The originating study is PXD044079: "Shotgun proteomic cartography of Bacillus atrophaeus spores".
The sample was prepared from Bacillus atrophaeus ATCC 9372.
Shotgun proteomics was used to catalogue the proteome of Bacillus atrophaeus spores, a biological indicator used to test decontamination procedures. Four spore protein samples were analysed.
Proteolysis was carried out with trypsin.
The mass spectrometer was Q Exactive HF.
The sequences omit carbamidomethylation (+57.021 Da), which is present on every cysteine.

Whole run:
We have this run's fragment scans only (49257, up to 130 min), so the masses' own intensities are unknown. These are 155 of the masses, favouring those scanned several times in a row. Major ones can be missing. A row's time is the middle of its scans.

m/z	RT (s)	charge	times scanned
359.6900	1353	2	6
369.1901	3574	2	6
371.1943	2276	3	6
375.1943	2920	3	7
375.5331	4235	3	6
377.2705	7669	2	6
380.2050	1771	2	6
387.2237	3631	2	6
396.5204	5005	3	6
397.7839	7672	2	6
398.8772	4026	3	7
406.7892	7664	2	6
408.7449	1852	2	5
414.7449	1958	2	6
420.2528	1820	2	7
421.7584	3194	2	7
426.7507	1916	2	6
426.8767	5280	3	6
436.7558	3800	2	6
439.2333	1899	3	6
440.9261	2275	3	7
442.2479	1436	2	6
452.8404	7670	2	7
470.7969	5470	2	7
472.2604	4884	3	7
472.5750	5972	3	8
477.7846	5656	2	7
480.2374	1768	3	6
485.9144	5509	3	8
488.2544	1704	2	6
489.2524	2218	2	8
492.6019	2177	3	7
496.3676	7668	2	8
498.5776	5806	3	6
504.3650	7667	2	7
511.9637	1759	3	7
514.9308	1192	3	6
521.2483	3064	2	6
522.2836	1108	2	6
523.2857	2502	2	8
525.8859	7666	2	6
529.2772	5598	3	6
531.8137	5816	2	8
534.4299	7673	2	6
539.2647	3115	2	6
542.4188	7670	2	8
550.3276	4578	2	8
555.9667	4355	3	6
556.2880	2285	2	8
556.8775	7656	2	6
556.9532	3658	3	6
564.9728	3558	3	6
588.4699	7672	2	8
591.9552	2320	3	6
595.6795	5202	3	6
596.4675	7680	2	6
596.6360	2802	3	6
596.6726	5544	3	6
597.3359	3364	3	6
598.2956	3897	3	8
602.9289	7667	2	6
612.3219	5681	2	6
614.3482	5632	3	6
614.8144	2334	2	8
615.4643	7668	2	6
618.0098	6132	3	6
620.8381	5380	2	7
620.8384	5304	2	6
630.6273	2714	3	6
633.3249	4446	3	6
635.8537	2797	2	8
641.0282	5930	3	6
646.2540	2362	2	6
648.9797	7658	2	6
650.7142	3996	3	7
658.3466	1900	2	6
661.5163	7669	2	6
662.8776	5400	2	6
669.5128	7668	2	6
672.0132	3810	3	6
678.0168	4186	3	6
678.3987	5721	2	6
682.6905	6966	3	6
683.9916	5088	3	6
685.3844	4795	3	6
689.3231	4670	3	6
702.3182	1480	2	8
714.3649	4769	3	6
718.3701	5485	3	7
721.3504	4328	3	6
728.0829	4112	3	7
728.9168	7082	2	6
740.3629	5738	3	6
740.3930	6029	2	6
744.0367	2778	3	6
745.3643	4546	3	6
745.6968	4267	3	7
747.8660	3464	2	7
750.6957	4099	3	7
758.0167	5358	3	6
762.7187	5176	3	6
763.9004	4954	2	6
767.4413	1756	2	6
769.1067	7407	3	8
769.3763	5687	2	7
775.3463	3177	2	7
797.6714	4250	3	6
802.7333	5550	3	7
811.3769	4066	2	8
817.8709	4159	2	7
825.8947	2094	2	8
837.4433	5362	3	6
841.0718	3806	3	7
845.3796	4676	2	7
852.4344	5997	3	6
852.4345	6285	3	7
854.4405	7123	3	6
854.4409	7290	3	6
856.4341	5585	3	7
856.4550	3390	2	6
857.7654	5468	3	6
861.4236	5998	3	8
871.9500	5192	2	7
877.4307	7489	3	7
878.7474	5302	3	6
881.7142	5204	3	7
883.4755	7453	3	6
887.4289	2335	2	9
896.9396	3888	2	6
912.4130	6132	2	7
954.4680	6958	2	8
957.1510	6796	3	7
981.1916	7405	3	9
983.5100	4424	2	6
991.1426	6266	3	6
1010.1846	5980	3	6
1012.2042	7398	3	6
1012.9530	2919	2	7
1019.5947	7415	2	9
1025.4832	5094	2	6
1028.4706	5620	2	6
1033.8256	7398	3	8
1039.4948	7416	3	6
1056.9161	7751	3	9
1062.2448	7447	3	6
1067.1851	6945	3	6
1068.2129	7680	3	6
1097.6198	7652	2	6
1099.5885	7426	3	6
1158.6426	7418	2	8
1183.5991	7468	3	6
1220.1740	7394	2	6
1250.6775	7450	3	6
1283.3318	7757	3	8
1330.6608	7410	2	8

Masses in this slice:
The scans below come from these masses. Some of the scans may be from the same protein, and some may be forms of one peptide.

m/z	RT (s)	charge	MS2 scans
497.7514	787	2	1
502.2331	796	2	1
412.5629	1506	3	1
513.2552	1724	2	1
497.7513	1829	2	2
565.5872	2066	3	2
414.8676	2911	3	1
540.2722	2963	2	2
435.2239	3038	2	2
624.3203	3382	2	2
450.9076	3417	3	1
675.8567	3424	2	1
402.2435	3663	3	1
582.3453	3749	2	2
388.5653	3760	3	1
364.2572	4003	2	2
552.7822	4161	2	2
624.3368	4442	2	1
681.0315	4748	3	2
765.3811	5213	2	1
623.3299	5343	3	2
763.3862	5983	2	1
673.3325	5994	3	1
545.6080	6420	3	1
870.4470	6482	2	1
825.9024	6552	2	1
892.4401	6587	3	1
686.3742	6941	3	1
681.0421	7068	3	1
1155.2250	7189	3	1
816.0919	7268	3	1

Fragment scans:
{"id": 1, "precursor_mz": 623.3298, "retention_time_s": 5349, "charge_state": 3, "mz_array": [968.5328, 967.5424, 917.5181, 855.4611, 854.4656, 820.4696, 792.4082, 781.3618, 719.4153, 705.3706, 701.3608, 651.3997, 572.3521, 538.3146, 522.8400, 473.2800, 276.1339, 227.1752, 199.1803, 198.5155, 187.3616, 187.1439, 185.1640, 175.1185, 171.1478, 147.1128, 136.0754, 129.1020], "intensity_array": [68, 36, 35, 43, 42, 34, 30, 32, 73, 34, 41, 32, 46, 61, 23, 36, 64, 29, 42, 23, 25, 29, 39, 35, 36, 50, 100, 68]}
Possible identities:
#1 KNVDMIYSPTFVVQAR | probable
Ions assigned:
m/z 136.0754: imm. Y
m/z 175.1185: y1
m/z 473.2800: y4
m/z 572.3521: y5
m/z 701.3608: b6
m/z 719.4153: y6
m/z 820.4696: y7
m/z 917.5181: y8

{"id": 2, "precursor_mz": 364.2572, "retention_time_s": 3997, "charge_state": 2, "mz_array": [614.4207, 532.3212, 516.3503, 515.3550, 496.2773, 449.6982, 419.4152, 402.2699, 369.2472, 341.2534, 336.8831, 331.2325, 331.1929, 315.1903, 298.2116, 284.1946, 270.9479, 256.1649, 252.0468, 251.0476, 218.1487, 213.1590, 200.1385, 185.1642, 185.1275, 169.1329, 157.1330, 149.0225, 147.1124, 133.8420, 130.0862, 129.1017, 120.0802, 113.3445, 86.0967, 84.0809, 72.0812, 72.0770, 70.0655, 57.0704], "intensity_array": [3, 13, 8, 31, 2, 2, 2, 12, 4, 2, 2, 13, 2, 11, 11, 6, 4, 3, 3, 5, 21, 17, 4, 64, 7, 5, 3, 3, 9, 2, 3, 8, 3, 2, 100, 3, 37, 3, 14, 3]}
Possible identities:
#1 LVLAIAK | confident
Ions assigned:
m/z 72.0812: imm. V
m/z 84.0809: imm. K-NH3
m/z 86.0967: imm. L/I
m/z 129.1017: y1-H2O
m/z 130.0862: y1-NH3
m/z 147.1124: y1
m/z 157.1330: internal LA-CO
m/z 185.1275: internal LA
m/z 185.1642: a2
m/z 200.1385: y2-H2O
m/z 213.1590: b2
m/z 218.1487: y2
m/z 256.1649: internal AIA
m/z 284.1946: internal VLA
m/z 298.2116: internal LAI
m/z 331.2325: y3
m/z 369.2472: internal LAIA
m/z 402.2699: y4
m/z 515.3550: y5
m/z 614.4207: y6

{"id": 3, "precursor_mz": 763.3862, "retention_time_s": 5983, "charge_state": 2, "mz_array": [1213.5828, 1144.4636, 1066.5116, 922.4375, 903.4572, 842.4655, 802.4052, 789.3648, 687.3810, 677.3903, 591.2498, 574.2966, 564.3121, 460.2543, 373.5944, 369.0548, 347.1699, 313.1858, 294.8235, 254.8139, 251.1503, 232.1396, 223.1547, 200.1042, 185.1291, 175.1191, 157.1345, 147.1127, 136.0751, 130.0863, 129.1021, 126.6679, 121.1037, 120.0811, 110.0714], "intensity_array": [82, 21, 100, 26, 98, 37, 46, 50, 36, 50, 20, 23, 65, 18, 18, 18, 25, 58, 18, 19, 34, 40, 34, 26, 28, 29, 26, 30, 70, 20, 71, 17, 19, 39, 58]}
Possible identities:
#1 IAQFYTDLNIDGR | confident
Ions assigned:
m/z 120.0811: imm. F
m/z 136.0751: imm. Y
m/z 157.1345: a2
m/z 175.1191: y1
m/z 185.1291: b2
m/z 200.1042: internal AQ
m/z 232.1396: y2
m/z 313.1858: b3
m/z 347.1699: y3
m/z 460.2543: b4
m/z 574.2966: y5
m/z 687.3810: y6
m/z 802.4052: y7
m/z 903.4572: y8
m/z 1066.5116: b9
m/z 1213.5828: y10

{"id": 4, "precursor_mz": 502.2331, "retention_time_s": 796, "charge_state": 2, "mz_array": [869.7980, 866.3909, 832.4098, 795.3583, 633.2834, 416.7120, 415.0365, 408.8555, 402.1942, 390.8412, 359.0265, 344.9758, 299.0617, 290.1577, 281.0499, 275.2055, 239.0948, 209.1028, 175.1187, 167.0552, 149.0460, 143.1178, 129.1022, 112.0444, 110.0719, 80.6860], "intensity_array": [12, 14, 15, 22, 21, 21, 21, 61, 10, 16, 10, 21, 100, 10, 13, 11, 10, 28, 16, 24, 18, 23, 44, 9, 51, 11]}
Possible identities:
#1 HAVYENDR | probable
Ions assigned:
m/z 110.0719: imm. H
m/z 175.1187: y1
m/z 209.1028: b2
m/z 290.1577: b3-H2O
m/z 795.3583: y6
m/z 866.3909: y7

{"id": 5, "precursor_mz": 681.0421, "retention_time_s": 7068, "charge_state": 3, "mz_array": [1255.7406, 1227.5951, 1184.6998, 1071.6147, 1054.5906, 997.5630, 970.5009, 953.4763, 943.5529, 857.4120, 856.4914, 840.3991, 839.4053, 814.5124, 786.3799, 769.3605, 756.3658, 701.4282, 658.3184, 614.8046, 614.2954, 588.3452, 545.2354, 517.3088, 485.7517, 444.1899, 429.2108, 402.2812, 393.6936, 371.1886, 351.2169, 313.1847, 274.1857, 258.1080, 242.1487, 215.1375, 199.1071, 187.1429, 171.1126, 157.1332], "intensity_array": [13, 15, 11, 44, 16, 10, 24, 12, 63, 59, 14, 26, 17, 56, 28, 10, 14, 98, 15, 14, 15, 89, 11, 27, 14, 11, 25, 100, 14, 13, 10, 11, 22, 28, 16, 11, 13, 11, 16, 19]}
Possible identities:
#1 TPMNTLQALQELIADVRK | probable
#2 PTMNTLQALQELIADVRK | unlikely
Ions assigned, taking the likeliest candidate:
m/z 171.1126: a2
m/z 187.1429: internal TL-CO
m/z 199.1071: b2
m/z 215.1375: internal TL
m/z 242.1487: internal LQ
m/z 258.1080: internal QE
m/z 313.1847: internal LQA
m/z 351.2169: y6^2
m/z 371.1886: internal LQE
m/z 402.2812: y3
m/z 444.1899: b4
m/z 517.3088: y4
m/z 545.2354: b5
m/z 588.3452: y5
m/z 658.3184: b6
m/z 701.4282: y6
m/z 769.3605: b7-NH3
m/z 786.3799: b7
m/z 814.5124: y7
m/z 839.4053: b8-H2O
m/z 840.3991: b8-NH3
m/z 856.4914: y15^2
m/z 857.4120: b8
m/z 943.5529: y8
m/z 953.4763: b9-NH3
m/z 970.5009: b9
m/z 1054.5906: y9-NH3
m/z 1071.6147: y9
m/z 1184.6998: y10
m/z 1227.5951: b11
m/z 1255.7406: y11

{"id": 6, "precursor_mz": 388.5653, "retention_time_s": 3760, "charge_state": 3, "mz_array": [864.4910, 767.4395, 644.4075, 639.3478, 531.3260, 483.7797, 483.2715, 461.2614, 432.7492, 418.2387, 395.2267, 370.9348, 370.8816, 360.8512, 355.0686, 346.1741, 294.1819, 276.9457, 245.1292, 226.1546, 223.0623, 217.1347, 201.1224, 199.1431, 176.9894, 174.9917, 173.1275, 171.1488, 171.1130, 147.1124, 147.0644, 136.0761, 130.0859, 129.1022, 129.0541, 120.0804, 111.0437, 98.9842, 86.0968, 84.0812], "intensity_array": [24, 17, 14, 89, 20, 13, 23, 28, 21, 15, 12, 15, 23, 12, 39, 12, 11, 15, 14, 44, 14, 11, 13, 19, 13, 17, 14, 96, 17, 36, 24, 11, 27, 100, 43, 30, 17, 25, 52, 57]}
Possible identities:
#1 VVTPKPFTFK | confident
Ions assigned:
m/z 84.0812: imm. K-NH3
m/z 120.0804: imm. F
m/z 129.1022: y1-H2O
m/z 130.0859: y1-NH3
m/z 147.1124: y1
m/z 171.1488: a2
m/z 199.1431: b2
m/z 294.1819: y2
m/z 346.1741: internal PFT
m/z 395.2267: y3
m/z 432.7492: y7^2
m/z 483.2715: y8^2
m/z 639.3478: y5
m/z 767.4395: y6
m/z 864.4910: y7

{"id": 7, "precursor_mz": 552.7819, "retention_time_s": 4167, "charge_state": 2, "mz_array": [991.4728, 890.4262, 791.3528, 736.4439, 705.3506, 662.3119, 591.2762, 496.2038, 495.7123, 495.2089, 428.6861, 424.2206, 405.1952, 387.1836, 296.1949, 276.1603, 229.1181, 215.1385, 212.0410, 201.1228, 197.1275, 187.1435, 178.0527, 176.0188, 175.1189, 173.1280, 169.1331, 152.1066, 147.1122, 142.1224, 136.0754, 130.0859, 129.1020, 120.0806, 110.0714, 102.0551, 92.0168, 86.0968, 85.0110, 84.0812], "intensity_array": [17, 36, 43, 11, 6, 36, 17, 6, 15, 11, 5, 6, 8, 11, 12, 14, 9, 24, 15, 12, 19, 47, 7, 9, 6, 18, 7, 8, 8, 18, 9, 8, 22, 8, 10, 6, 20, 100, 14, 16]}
Possible identities:
#1 LTVEAWEEK | confident
Ions assigned:
m/z 84.0812: imm. K-NH3
m/z 86.0968: imm. L/I
m/z 102.0551: imm. E
m/z 129.1020: y1-H2O
m/z 130.0859: y1-NH3
m/z 147.1122: y1
m/z 173.1280: internal TV-CO
m/z 187.1435: a2
m/z 197.1275: b2-H2O
m/z 201.1228: internal TV
m/z 215.1385: b2
m/z 229.1181: internal VE
m/z 296.1949: b3-H2O
m/z 387.1836: y3-H2O
m/z 405.1952: y3
m/z 591.2762: y4
m/z 662.3119: y5
m/z 791.3528: y6
m/z 890.4262: y7
m/z 991.4728: y8

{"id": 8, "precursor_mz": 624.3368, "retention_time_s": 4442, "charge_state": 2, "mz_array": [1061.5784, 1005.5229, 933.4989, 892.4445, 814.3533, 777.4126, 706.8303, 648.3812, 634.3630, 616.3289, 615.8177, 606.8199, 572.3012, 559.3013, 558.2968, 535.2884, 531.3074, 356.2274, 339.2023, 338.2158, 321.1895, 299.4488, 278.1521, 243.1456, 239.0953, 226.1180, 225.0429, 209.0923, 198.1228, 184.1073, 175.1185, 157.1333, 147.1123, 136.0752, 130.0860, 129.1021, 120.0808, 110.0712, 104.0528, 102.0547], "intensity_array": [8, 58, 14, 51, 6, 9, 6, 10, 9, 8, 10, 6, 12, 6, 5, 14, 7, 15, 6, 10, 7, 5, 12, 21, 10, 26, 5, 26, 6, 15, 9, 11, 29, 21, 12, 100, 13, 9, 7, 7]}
Possible identities:
#1 NKLDEIGSLMK | confident
Ions assigned:
m/z 102.0547: imm. E
m/z 104.0528: imm. M
m/z 129.1021: y1-H2O
m/z 130.0860: y1-NH3
m/z 147.1123: y1
m/z 226.1180: b2-NH3
m/z 243.1456: b2
m/z 278.1521: y2
m/z 338.2158: b3-H2O
m/z 339.2023: b3-NH3
m/z 356.2274: b3
m/z 535.2884: y5
m/z 615.8177: parent-NH3^2
m/z 777.4126: y7
m/z 892.4445: y8
m/z 1005.5229: y9

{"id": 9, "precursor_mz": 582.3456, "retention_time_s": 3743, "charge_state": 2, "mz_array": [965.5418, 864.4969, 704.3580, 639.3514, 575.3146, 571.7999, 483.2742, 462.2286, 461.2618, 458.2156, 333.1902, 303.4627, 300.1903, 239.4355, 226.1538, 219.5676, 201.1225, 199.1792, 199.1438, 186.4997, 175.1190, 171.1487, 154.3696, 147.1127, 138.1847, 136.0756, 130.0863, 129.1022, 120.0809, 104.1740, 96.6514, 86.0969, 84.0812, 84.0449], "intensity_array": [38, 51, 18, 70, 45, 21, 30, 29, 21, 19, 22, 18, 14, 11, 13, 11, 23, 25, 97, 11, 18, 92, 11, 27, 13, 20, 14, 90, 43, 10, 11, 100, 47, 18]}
Same neutral mass as scan 6, in a different charge state and at about the same time. Recurring here: scan 6's b2, y1, y5, y7 and y8^2.
Possible identities:
#1 VVTPKPFTFK | probable
Ions assigned:
m/z 84.0812: imm. K-NH3
m/z 120.0809: imm. F
m/z 129.1022: y1-H2O
m/z 130.0863: y1-NH3
m/z 147.1127: y1
m/z 171.1487: a2
m/z 199.1438: b2
m/z 201.1225: internal VT
m/z 226.1538: internal PK
m/z 300.1903: b3
m/z 483.2742: y8^2
m/z 639.3514: y5
m/z 864.4969: y7
m/z 965.5418: y8

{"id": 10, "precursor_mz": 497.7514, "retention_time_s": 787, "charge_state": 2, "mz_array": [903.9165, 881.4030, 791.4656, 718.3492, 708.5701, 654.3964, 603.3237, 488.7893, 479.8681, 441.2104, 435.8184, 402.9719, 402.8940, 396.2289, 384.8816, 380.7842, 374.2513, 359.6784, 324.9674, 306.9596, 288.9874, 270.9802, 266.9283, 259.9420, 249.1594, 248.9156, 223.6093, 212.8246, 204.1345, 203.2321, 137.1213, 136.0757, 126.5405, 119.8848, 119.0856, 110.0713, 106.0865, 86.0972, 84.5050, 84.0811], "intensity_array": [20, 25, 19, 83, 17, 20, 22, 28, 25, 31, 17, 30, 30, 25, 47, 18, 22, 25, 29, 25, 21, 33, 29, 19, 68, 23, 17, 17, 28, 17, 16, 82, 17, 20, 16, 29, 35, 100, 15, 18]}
Possible identities:
#1 LYDNDKAR | confident
Ions assigned:
m/z 84.0811: imm. K-NH3
m/z 86.0972: imm. L/I
m/z 136.0757: imm. Y
m/z 249.1594: a2
m/z 359.6784: y6^2
m/z 374.2513: y3
m/z 441.2104: y7^2
m/z 603.3237: y5
m/z 718.3492: y6

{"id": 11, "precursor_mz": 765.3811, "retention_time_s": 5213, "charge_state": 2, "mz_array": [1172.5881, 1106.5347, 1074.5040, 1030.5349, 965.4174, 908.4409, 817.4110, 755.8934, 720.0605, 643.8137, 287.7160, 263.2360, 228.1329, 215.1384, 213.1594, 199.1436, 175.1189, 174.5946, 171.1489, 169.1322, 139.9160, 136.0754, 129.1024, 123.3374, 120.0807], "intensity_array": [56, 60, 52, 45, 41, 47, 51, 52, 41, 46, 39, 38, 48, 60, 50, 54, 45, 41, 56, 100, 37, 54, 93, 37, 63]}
Possible identities: no peptide assigned

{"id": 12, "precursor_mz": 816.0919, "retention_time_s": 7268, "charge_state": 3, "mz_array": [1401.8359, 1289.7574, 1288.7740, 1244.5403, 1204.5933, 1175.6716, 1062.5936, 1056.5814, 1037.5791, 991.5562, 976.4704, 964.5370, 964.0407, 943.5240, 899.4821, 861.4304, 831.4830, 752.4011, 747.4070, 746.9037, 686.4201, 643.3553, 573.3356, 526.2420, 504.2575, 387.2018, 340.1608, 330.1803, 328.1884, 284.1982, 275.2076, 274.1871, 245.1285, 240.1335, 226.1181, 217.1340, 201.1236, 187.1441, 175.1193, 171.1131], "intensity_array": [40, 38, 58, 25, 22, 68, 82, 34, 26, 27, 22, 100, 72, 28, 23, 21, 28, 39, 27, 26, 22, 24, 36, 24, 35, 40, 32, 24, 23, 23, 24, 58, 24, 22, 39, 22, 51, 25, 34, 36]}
Possible identities:
#1 EFEKTPMNTLQALQELIADVR | likely
Ions assigned:
m/z 175.1193: y1
m/z 274.1871: y2
m/z 573.3356: y5
m/z 686.4201: y6
m/z 943.5240: y8

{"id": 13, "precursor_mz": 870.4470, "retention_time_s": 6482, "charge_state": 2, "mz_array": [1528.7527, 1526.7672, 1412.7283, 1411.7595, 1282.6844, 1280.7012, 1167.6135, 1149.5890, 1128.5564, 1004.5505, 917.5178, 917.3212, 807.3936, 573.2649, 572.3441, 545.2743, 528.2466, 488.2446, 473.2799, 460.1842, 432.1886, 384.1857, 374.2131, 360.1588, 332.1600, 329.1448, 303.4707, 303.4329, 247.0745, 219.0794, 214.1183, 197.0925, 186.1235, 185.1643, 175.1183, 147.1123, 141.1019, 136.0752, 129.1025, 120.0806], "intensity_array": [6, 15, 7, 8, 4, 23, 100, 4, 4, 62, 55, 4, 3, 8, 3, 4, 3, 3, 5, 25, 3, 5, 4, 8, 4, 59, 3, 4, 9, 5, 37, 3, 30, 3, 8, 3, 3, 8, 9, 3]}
Against scan 1, this peptide measures about 128.09 Da lighter. Shared peaks include that scan's y1, y4, y5 and y8. Shifted by that mass: scan 1's b6 to 573.2649 (b5 here).
Possible identities:
#1 NVDMIYSPTFVVQAR | confident
Ions assigned:
m/z 120.0806: imm. F
m/z 136.0752: imm. Y
m/z 175.1183: y1
m/z 186.1235: a2
m/z 197.0925: b2-NH3
m/z 214.1183: b2
m/z 219.0794: internal DM-CO
m/z 247.0745: internal DM
m/z 329.1448: b3
m/z 360.1588: internal DMI
m/z 374.2131: y3
m/z 432.1886: a4
m/z 460.1842: b4
m/z 473.2799: y4
m/z 545.2743: a5
m/z 572.3441: y5
m/z 573.2649: b5
m/z 917.5178: y8
m/z 1004.5505: y9
m/z 1167.6135: y10
m/z 1280.7012: y11
m/z 1526.7672: y13

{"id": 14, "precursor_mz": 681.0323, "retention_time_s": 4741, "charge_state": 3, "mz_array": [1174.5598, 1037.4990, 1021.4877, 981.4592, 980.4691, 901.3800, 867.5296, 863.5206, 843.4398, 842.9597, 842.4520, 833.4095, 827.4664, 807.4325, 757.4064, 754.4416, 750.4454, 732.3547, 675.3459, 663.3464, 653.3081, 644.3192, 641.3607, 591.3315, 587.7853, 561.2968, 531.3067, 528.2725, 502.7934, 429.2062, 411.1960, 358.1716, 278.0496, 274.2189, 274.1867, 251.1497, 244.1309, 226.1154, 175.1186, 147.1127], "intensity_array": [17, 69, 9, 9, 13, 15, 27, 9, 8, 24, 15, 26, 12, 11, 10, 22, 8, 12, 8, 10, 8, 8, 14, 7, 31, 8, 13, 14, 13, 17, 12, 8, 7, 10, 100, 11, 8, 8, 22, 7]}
Possible identities:
#1 GGDKAVLLLHGFTGNTADVR | confident
Ions assigned:
m/z 175.1186: y1
m/z 251.1497: internal LH
m/z 274.1867: y2
m/z 358.1716: b4
m/z 411.1960: b5-H2O
m/z 429.2062: b5
m/z 502.7934: b10^2
m/z 528.2725: b6
m/z 531.3067: b11^2
m/z 561.2968: y5
m/z 587.7853: y11^2
m/z 641.3607: b7
m/z 644.3192: y12^2
m/z 675.3459: y6
m/z 732.3547: y7
m/z 754.4416: b8
m/z 757.4064: y14^2
m/z 833.4095: y8
m/z 842.4520: y16^2
m/z 842.9597: y16^2+i
m/z 867.5296: b9
m/z 980.4691: y9
m/z 1037.4990: y10
m/z 1174.5598: y11

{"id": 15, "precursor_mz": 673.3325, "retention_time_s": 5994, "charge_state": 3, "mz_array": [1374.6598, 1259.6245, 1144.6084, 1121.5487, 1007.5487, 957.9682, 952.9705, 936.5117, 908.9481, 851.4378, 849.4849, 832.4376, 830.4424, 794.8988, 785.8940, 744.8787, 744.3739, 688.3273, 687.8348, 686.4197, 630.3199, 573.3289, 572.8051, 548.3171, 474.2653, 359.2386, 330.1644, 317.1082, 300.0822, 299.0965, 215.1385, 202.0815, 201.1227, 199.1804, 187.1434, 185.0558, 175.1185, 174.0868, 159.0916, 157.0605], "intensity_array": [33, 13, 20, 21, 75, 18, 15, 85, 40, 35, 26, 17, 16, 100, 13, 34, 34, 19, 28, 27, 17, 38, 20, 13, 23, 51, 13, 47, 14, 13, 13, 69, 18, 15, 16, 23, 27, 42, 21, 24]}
Possible identities:
#1 NSDITIDDHASYIVDLAR | confident
Ions assigned:
m/z 174.0868: a2
m/z 175.1185: y1
m/z 185.0558: b2-NH3
m/z 187.1434: internal IT-CO
m/z 202.0815: b2
m/z 215.1385: internal IT
m/z 299.0965: b3-H2O
m/z 300.0822: b3-NH3
m/z 317.1082: b3
m/z 330.1644: internal DIT
m/z 359.2386: y3
m/z 474.2653: y4
m/z 572.8051: y10^2
m/z 573.3289: y5
m/z 630.3199: y11^2
m/z 686.4197: y6
m/z 687.8348: y12^2
m/z 744.3739: y13^2
m/z 744.8787: y13^2+i
m/z 785.8940: y14-H2O^2
m/z 794.8988: y14^2
m/z 849.4849: y7
m/z 851.4378: y15^2
m/z 908.9481: y16^2
m/z 936.5117: y8
m/z 1007.5487: y9
m/z 1144.6084: y10
m/z 1259.6245: y11
m/z 1374.6598: y12

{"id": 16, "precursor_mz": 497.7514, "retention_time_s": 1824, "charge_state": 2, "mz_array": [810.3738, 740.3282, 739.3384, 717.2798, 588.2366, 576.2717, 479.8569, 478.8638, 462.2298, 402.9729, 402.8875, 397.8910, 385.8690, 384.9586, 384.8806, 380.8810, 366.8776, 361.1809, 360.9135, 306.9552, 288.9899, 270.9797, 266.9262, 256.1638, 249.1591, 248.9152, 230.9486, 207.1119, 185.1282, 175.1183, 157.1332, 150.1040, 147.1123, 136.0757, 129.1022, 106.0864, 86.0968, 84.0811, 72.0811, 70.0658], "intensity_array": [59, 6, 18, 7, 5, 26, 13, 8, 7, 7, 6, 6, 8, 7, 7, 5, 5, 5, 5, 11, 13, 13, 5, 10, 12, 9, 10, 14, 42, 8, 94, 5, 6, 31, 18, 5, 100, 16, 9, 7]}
Possible identities:
#1 AIAYNTGER | confident
Ions assigned:
m/z 86.0968: imm. L/I
m/z 136.0757: imm. Y
m/z 157.1332: a2
m/z 175.1183: y1
m/z 185.1282: b2
m/z 256.1638: b3
m/z 361.1809: y3
m/z 462.2298: y4
m/z 576.2717: y5
m/z 739.3384: y6
m/z 810.3738: y7

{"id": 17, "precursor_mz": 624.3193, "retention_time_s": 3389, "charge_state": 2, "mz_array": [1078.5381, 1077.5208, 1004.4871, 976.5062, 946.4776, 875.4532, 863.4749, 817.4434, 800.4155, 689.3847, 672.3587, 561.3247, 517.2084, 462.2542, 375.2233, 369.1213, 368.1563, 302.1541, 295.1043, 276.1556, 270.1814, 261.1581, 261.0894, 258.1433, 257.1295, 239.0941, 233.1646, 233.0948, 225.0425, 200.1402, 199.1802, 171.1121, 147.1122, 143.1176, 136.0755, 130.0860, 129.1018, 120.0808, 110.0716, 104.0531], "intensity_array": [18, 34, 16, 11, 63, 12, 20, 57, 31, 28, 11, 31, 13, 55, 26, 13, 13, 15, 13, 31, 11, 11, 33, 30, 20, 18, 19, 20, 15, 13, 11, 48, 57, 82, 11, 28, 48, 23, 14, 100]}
Possible identities:
#1 GLMEQQVSVEK | confident
Ions assigned:
m/z 104.0531: imm. M
m/z 129.1018: y1-H2O
m/z 130.0860: y1-NH3
m/z 143.1176: a2
m/z 147.1122: y1
m/z 171.1121: b2
m/z 233.0948: internal ME-CO
m/z 258.1433: y2-H2O
m/z 261.0894: internal ME
m/z 276.1556: y2
m/z 302.1541: b3
m/z 375.2233: y3
m/z 462.2542: y4
m/z 517.2084: internal MEQQ
m/z 561.3247: y5
m/z 672.3587: y6-NH3
m/z 689.3847: y6
m/z 800.4155: y7-NH3
m/z 817.4434: y7
m/z 946.4776: y8
m/z 1077.5208: y9

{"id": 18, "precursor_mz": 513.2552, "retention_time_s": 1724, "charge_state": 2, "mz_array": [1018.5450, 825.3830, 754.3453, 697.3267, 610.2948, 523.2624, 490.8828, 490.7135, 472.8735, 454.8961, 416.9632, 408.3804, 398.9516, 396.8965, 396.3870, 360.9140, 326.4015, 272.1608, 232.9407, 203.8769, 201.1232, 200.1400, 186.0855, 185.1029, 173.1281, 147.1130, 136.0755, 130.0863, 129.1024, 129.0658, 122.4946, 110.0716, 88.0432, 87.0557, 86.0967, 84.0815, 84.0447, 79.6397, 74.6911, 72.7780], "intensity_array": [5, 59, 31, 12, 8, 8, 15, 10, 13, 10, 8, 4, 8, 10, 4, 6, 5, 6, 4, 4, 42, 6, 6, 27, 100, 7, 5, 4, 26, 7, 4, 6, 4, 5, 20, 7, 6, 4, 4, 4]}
Possible identities:
#1 SLAGSSYNAR | confident
Ions assigned:
m/z 86.0967: imm. L/I
m/z 87.0557: imm. N
m/z 129.0658: internal AG
m/z 136.0755: imm. Y
m/z 173.1281: a2
m/z 186.0855: internal NA
m/z 201.1232: b2
m/z 272.1608: b3
m/z 523.2624: y4
m/z 610.2948: y5
m/z 697.3267: y6
m/z 754.3453: y7
m/z 825.3830: y8

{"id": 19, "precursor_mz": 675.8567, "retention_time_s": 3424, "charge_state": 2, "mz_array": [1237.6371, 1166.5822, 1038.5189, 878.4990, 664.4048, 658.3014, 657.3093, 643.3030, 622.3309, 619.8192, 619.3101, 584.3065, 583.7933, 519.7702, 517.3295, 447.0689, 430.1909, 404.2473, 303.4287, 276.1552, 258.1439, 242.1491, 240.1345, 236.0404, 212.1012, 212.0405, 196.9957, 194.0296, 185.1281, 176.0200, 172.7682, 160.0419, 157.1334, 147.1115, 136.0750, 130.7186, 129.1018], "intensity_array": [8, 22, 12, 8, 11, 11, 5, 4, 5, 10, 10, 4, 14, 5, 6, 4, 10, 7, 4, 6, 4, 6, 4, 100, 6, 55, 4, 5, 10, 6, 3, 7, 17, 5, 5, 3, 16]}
Possible identities:
#1 IAGACDVFIKEK | confident
Ions assigned:
m/z 129.1018: y1-H2O
m/z 147.1115: y1
m/z 157.1334: a2
m/z 185.1281: b2
m/z 242.1491: b3
m/z 258.1439: y2-H2O
m/z 276.1552: y2
m/z 404.2473: y3
m/z 517.3295: y4
m/z 519.7702: y8^2
m/z 583.7933: y10^2
m/z 619.3101: y11^2
m/z 664.4048: y5
m/z 878.4990: y7
m/z 1038.5189: y8
m/z 1166.5822: y10
m/z 1237.6371: y11

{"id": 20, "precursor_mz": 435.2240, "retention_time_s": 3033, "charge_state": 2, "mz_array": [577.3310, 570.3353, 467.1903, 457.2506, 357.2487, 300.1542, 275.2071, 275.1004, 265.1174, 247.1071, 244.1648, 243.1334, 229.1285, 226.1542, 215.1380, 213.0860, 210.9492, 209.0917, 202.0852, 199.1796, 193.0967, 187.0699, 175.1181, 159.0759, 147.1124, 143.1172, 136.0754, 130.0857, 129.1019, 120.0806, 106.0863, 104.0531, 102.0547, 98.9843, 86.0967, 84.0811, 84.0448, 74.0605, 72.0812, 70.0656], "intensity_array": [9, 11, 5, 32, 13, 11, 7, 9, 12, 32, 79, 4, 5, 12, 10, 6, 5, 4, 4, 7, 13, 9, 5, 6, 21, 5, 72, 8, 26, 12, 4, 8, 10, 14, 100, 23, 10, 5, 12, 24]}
Possible identities:
#1 EYGYIPK | confident
Ions assigned:
m/z 70.0656: imm. P
m/z 84.0448: imm. E-H2O
m/z 84.0811: imm. K-NH3
m/z 86.0967: imm. L/I
m/z 102.0547: a1
m/z 129.1019: y1-H2O
m/z 130.0857: y1-NH3
m/z 136.0754: imm. Y
m/z 147.1124: y1
m/z 226.1542: y2-H2O
m/z 244.1648: y2
m/z 265.1174: a2
m/z 275.1004: b2-H2O
m/z 357.2487: y3
m/z 577.3310: y5

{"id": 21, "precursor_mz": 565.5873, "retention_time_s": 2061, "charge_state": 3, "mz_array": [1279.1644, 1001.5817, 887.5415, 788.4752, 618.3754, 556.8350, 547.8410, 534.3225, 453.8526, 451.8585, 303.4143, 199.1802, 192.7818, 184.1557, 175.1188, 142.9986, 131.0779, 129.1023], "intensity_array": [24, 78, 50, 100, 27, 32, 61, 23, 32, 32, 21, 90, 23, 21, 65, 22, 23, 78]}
Possible identities: none found

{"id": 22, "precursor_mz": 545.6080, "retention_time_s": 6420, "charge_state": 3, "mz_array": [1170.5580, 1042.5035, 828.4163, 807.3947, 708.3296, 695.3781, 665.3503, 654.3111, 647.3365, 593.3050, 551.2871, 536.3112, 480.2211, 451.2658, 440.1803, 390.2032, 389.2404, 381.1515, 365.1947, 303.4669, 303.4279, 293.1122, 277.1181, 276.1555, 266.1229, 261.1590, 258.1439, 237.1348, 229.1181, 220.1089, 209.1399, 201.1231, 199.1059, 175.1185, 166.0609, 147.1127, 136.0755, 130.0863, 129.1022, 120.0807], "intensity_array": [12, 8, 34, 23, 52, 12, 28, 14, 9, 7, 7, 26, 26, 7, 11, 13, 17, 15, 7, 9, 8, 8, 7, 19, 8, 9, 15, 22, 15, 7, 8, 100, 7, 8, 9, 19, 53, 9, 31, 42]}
Possible identities:
#1 DIVHQDVYEFLEK | confident
Ions assigned:
m/z 120.0807: imm. F
m/z 129.1022: y1-H2O
m/z 130.0863: y1-NH3
m/z 136.0755: imm. Y
m/z 147.1127: y1
m/z 201.1231: a2
m/z 209.1399: internal VH-CO
m/z 229.1181: b2
m/z 237.1348: internal VH
m/z 258.1439: y2-H2O
m/z 261.1590: internal FL
m/z 266.1229: internal HQ
m/z 276.1555: y2
m/z 277.1181: internal EF
m/z 293.1122: internal YE
m/z 365.1947: internal VHQ
m/z 381.1515: internal HQD
m/z 389.2404: y3
m/z 390.2032: internal EFL
m/z 440.1803: internal YEF
m/z 480.2211: internal VHQD
m/z 536.3112: y4
m/z 593.3050: b5
m/z 647.3365: y5-H2O
m/z 654.3111: y10^2
m/z 665.3503: y5
m/z 708.3296: b6
m/z 807.3947: b7
m/z 828.4163: y6
m/z 1042.5035: y8
m/z 1170.5580: y9

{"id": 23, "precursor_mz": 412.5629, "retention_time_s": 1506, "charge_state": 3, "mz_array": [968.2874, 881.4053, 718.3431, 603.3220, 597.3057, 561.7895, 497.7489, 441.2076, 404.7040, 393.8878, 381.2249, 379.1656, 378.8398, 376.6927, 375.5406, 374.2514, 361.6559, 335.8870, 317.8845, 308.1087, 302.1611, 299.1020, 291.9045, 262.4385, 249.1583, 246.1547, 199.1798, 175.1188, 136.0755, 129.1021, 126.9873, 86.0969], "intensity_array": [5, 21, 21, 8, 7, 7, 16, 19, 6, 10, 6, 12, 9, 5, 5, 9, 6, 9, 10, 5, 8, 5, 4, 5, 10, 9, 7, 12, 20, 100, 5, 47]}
Relative to scan 10, this peptide measures about 241.18 Da heavier. Shared peaks include scan 10's y3, y5, y6 and y7^2.
Possible identities:
#1 LKLYDNDKAR | confident
Ions assigned:
m/z 86.0969: imm. L/I
m/z 136.0755: imm. Y
m/z 175.1188: y1
m/z 246.1547: y2
m/z 302.1611: y5^2
m/z 374.2514: y3
m/z 441.2076: y7^2
m/z 497.7489: y8^2
m/z 561.7895: y9^2
m/z 603.3220: y5
m/z 718.3431: y6
m/z 881.4053: y7

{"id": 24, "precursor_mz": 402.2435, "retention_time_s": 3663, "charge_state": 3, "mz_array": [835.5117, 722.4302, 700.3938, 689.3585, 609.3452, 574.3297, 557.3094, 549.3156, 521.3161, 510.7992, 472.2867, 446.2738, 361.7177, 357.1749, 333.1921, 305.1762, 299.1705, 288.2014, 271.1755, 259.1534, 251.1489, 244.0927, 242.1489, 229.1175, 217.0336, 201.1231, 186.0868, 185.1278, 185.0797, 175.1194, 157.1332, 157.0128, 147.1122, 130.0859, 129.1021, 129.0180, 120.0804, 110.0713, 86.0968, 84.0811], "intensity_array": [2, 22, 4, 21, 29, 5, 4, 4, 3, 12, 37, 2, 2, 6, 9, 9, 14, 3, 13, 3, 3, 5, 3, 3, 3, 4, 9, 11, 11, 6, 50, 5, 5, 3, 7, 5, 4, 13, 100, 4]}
Possible identities:
#1 ALGGAIIHPSIR | confident
Ions assigned:
m/z 86.0968: imm. L/I
m/z 110.0713: imm. H
m/z 157.1332: a2
m/z 175.1194: y1
m/z 185.1278: b2
m/z 186.0868: internal GGA
m/z 201.1231: internal SI
m/z 242.1489: b3
m/z 251.1489: internal IH
m/z 271.1755: y2-NH3
m/z 288.2014: y2
m/z 299.1705: b4
m/z 305.1762: y5^2
m/z 361.7177: y6^2
m/z 472.2867: y4
m/z 510.7992: y10^2
m/z 609.3452: y5
m/z 722.4302: y6
m/z 835.5117: y7

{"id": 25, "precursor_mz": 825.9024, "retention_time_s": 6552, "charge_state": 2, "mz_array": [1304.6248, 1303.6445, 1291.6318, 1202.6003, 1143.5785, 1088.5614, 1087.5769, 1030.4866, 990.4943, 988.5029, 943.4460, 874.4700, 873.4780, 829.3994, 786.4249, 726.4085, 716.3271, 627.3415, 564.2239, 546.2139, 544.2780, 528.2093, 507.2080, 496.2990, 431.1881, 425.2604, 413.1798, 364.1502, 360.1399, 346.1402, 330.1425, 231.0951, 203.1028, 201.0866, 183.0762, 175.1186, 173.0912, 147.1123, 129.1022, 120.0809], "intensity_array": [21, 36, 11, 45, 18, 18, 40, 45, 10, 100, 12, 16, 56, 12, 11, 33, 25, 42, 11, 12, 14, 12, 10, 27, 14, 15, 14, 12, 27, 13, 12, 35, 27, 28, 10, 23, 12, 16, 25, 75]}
Possible identities:
#1 EAFTDVDFVMAHIR | confident
Ions assigned:
m/z 120.0809: imm. F
m/z 173.0912: a2
m/z 175.1186: y1
m/z 183.0762: b2-H2O
m/z 201.0866: b2
m/z 330.1425: b3-H2O
m/z 346.1402: internal FTD-H2O
m/z 364.1502: internal FTD
m/z 425.2604: y3
m/z 431.1881: b4-H2O
m/z 496.2990: y4
m/z 546.2139: b5-H2O
m/z 564.2239: b5
m/z 627.3415: y5
m/z 726.4085: y6
m/z 873.4780: y7
m/z 988.5029: y8
m/z 1087.5769: y9
m/z 1202.6003: y10
m/z 1303.6445: y11
Further peaks fit a co-eluting peptide: TEEFLSNIGDFSYK [z=2] - y1 147.1123, b2 231.0951, b3 360.1399, b4 507.2080, y4 544.2780, y6 716.3271, y8 943.4460, y9 1030.4866

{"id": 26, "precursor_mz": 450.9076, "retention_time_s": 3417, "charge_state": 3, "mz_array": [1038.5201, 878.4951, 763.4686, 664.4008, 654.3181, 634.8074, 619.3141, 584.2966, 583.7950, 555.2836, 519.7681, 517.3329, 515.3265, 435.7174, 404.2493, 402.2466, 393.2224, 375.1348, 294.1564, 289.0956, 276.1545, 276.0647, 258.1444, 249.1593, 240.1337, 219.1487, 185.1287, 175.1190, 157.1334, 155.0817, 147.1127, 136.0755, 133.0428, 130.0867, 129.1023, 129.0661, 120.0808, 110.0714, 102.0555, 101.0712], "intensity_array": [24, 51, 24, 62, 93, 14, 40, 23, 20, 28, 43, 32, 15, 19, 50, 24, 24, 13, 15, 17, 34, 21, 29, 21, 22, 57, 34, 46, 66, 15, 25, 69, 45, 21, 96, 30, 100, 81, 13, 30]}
Same neutral mass as scan 19, at another charge and at about the same time. Recurring here: scan 19's y3, y4, y5, y7, y8, y8^2, y10^2 and y11^2.
Possible identities:
#1 IAGACDVFIKEK | confident
Ions assigned:
m/z 101.0712: internal AG-CO
m/z 102.0555: imm. E
m/z 120.0808: imm. F
m/z 129.0661: internal AG
m/z 129.1023: y1-H2O
m/z 130.0867: y1-NH3
m/z 133.0428: imm. C(cam)
m/z 147.1127: y1
m/z 157.1334: a2
m/z 185.1287: b2
m/z 258.1444: y2-H2O
m/z 276.0647: internal CD
m/z 276.1545: y2
m/z 289.0956: internal GAC
m/z 375.1348: internal CDV
m/z 404.2493: y3
m/z 517.3329: y4
m/z 519.7681: y8^2
m/z 555.2836: y9^2
m/z 583.7950: y10^2
m/z 584.2966: y10^2+i
m/z 619.3141: y11^2
m/z 664.4008: y5
m/z 763.4686: y6
m/z 878.4951: y7
m/z 1038.5201: y8

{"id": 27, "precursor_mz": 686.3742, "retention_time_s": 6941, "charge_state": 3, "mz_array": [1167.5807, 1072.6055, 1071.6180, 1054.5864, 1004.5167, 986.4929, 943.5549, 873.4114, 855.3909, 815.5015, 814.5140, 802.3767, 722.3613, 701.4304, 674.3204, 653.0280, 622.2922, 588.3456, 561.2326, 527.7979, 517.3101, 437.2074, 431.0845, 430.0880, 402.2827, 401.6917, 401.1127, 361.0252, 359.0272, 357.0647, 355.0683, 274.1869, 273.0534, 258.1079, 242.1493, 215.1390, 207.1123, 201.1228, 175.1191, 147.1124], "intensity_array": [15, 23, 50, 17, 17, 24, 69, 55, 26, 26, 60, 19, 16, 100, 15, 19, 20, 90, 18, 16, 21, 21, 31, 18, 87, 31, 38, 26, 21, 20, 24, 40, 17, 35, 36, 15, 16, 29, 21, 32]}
Relative to scan 5, the neutral mass is about 16.00 Da heavier. The peaks in common include scan 5's y3, y4, y5, y6, y7, y8 and y9. Shifted by that mass: scan 5's b5 to 561.2326, b6 to 674.3204, b7 to 802.3767, b8 to 873.4114, b9 to 986.4929.
Possible identities:
#1 TPM[Oxidation]NTLQALQELIADVRK | probable
Ions assigned:
m/z 147.1124: y1
m/z 215.1390: internal TL
m/z 242.1493: internal LQ
m/z 258.1079: internal QE
m/z 402.2827: y3
m/z 517.3101: y4
m/z 527.7979: y9-NH3^2
m/z 561.2326: b5
m/z 588.3456: y5
m/z 674.3204: b6
m/z 701.4304: y6
m/z 802.3767: b7
m/z 814.5140: y7
m/z 873.4114: b8
m/z 943.5549: y8
m/z 986.4929: b9
m/z 1054.5864: y9-NH3
m/z 1071.6180: y9

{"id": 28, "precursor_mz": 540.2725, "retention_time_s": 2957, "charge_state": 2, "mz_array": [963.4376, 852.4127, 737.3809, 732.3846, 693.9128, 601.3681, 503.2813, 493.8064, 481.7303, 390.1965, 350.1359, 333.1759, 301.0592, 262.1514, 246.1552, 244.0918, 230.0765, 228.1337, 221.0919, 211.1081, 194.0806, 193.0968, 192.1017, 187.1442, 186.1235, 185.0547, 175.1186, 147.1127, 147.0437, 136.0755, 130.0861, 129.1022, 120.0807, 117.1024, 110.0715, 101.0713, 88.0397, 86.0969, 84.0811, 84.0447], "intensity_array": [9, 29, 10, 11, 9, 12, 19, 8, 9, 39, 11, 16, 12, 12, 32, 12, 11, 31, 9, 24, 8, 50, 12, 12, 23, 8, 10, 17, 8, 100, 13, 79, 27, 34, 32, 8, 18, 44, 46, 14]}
Possible identities:
#1 VQDSFIGKGE | confident
Ions assigned:
m/z 84.0447: imm. E-H2O
m/z 84.0811: imm. K-NH3
m/z 86.0969: imm. L/I
m/z 88.0397: imm. D
m/z 101.0713: imm. Q
m/z 120.0807: imm. F
m/z 211.1081: b2-NH3
m/z 228.1337: b2
m/z 333.1759: y3
m/z 350.1359: internal DSF
m/z 390.1965: y4
m/z 481.7303: y9-H2O^2
m/z 503.2813: y5
m/z 737.3809: y7
m/z 852.4127: y8
m/z 963.4376: y9-NH3

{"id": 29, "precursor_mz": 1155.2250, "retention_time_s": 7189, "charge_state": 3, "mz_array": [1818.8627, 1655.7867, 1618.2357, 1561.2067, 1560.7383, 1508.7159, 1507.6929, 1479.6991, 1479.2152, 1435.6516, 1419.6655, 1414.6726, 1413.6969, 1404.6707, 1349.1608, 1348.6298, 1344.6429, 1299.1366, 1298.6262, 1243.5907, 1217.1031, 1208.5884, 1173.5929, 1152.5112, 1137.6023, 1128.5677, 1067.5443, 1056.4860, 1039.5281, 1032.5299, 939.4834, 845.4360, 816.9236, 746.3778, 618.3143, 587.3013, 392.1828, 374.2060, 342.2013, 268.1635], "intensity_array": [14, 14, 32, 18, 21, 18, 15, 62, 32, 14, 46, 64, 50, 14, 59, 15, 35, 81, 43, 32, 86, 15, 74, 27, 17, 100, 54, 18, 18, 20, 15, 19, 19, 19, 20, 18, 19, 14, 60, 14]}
Possible identities:
#1 ILDYMETYSPDAWMLNYSNPAAIVAEATRR at M+2 | probable
Ions assigned:
m/z 342.2013: b3
m/z 392.1828: internal LDY
m/z 816.9236: y15^2
m/z 1067.5443: y19^2
m/z 1173.5929: y21^2
m/z 1208.5884: y22-NH3^2
m/z 1217.1031: y22^2
m/z 1298.6262: y23^2
m/z 1299.1366: y23^2+i
m/z 1349.1608: y24^2
m/z 1404.6707: y25-H2O^2
m/z 1413.6969: y25^2
m/z 1479.2152: y26^2
m/z 1560.7383: y27^2
m/z 1618.2357: y28^2

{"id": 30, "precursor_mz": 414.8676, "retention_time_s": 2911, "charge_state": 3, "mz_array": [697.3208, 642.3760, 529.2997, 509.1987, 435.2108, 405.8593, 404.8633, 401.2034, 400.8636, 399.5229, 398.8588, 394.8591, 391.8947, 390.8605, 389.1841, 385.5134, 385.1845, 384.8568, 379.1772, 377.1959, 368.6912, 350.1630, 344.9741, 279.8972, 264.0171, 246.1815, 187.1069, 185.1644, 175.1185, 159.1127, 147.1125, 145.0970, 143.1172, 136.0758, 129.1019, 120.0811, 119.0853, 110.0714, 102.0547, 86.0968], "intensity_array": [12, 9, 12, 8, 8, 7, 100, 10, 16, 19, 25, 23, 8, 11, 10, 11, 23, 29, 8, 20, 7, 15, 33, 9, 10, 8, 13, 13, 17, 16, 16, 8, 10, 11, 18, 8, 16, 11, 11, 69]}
Possible identities: none found

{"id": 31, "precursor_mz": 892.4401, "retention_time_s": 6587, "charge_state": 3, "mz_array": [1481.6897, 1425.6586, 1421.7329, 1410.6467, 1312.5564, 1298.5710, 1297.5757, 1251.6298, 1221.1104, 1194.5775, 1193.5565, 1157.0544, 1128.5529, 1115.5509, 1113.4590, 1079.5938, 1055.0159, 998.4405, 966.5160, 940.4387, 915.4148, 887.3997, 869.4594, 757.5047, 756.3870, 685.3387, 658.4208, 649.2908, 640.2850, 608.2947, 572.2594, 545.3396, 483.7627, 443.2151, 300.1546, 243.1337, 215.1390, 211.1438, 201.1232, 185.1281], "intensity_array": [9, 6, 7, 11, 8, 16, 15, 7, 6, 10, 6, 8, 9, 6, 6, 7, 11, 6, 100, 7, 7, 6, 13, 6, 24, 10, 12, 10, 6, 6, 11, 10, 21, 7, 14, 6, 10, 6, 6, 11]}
Possible identities:
#1 MTGAGFGGCTISIVKDQAVEDFIEK at M+2 | possible
Ions assigned:
m/z 1055.0159: y19^2
m/z 1128.5529: y20^2
m/z 1157.0544: y21^2
m/z 1193.5565: y10
m/z 1221.1104: y23^2

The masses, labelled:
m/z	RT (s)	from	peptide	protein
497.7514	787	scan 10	LYDNDKAR	6-phospho-alpha-glucosidase (A0ABN3Z6S0)
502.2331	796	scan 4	HAVYENDR	galK
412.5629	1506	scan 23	LKLYDNDKAR	6-phospho-alpha-glucosidase (A0ABN3Z6S0)
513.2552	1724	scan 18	SLAGSSYNAR	galK
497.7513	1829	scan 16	AIAYNTGER	6-phospho-alpha-glucosidase (A0ABN3Z6S0)
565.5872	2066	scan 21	unknown	-
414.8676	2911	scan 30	unknown	-
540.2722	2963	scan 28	VQDSFIGKGE	ppnK
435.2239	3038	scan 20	EYGYIPK	6-phospho-alpha-glucosidase (A0ABN3Z6S0)
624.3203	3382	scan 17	GLMEQQVSVEK	6-phospho-alpha-glucosidase (A0ABN3Z6S0)
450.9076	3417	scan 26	IAGACDVFIKEK	6-phospho-alpha-glucosidase (A0ABN3Z6S0)
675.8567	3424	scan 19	IAGACDVFIKEK	6-phospho-alpha-glucosidase (A0ABN3Z6S0)
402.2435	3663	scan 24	ALGGAIIHPSIR	ppnK
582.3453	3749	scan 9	VVTPKPFTFK	Carboxylesterase (A0ABN3ZEH5)
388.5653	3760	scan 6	VVTPKPFTFK	Carboxylesterase (A0ABN3ZEH5)
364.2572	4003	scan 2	LVLAIAK	ppnK
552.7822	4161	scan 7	LTVEAWEEK	6-phospho-alpha-glucosidase (A0ABN3Z6S0)
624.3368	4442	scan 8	NKLDEIGSLMK	galK
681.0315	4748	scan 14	GGDKAVLLLHGFTGNTADVR	Carboxylesterase (A0ABN3ZEH5)
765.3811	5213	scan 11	unknown	-
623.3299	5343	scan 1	KNVDMIYSPTFVVQAR	Carboxylesterase (A0ABN3ZEH5)
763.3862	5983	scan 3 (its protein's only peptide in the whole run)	IAQFYTDLNIDGR	rpoE (rests on one peptide)
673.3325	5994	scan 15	NSDITIDDHASYIVDLAR	6-phospho-alpha-glucosidase (A0ABN3Z6S0)
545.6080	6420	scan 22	DIVHQDVYEFLEK	Carboxylesterase (A0ABN3ZEH5)
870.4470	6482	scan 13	NVDMIYSPTFVVQAR	Carboxylesterase (A0ABN3ZEH5)
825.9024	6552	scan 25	EAFTDVDFVMAHIR	6-phospho-alpha-glucosidase (A0ABN3Z6S0)
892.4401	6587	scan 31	MTGAGFGGCTISIVKDQAVEDFIEK at M+2 (uncertain)	galK, if the peptide is right
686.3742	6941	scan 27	TPM[Oxidation]NTLQALQELIADVRK	Carboxylesterase (A0ABN3ZEH5)
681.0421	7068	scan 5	TPMNTLQALQELIADVRK	Carboxylesterase (A0ABN3ZEH5)
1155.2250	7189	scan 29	ILDYMETYSPDAWMLNYSNPAAIVAEATRR at M+2	6-phospho-alpha-glucosidase (A0ABN3Z6S0)
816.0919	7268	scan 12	EFEKTPMNTLQALQELIADVR (uncertain)	Carboxylesterase (A0ABN3ZEH5), if the peptide is right

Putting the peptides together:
- Scans 1, 5, 6, 9, 13, 14, 22 and 27: 6 peptides of Carboxylesterase (BATR1942_14775, A0ABN3ZEH5). These scans cover residues 3-32, 158-190 and 231-243 of its 246 residues. Scan 12 may belong here too.
- Scans 2, 24 and 28: 3 peptides of NAD kinase (ppnK, A0ABM5LUX6). These scans cover residues 86-92, 166-177 and 257-266 of its 266 residues.
- Scans 4, 8 and 18: 3 peptides of Galactokinase (galK, A0ABM5M2A2). These scans cover residues 218-227, 273-280 and 291-301 of its 390 residues. Scan 31 may belong here too.
- Scans 7, 10, 15, 16, 17, 19, 20, 23, 25, 26 and 29: 10 peptides of 6-phospho-alpha-glucosidase (BATR1942_01695, A0ABN3Z6S0). These scans cover residues 37-46, 50-61, 75-88, 131-160, 227-233, 312-338 and 383-402 of its 449 residues.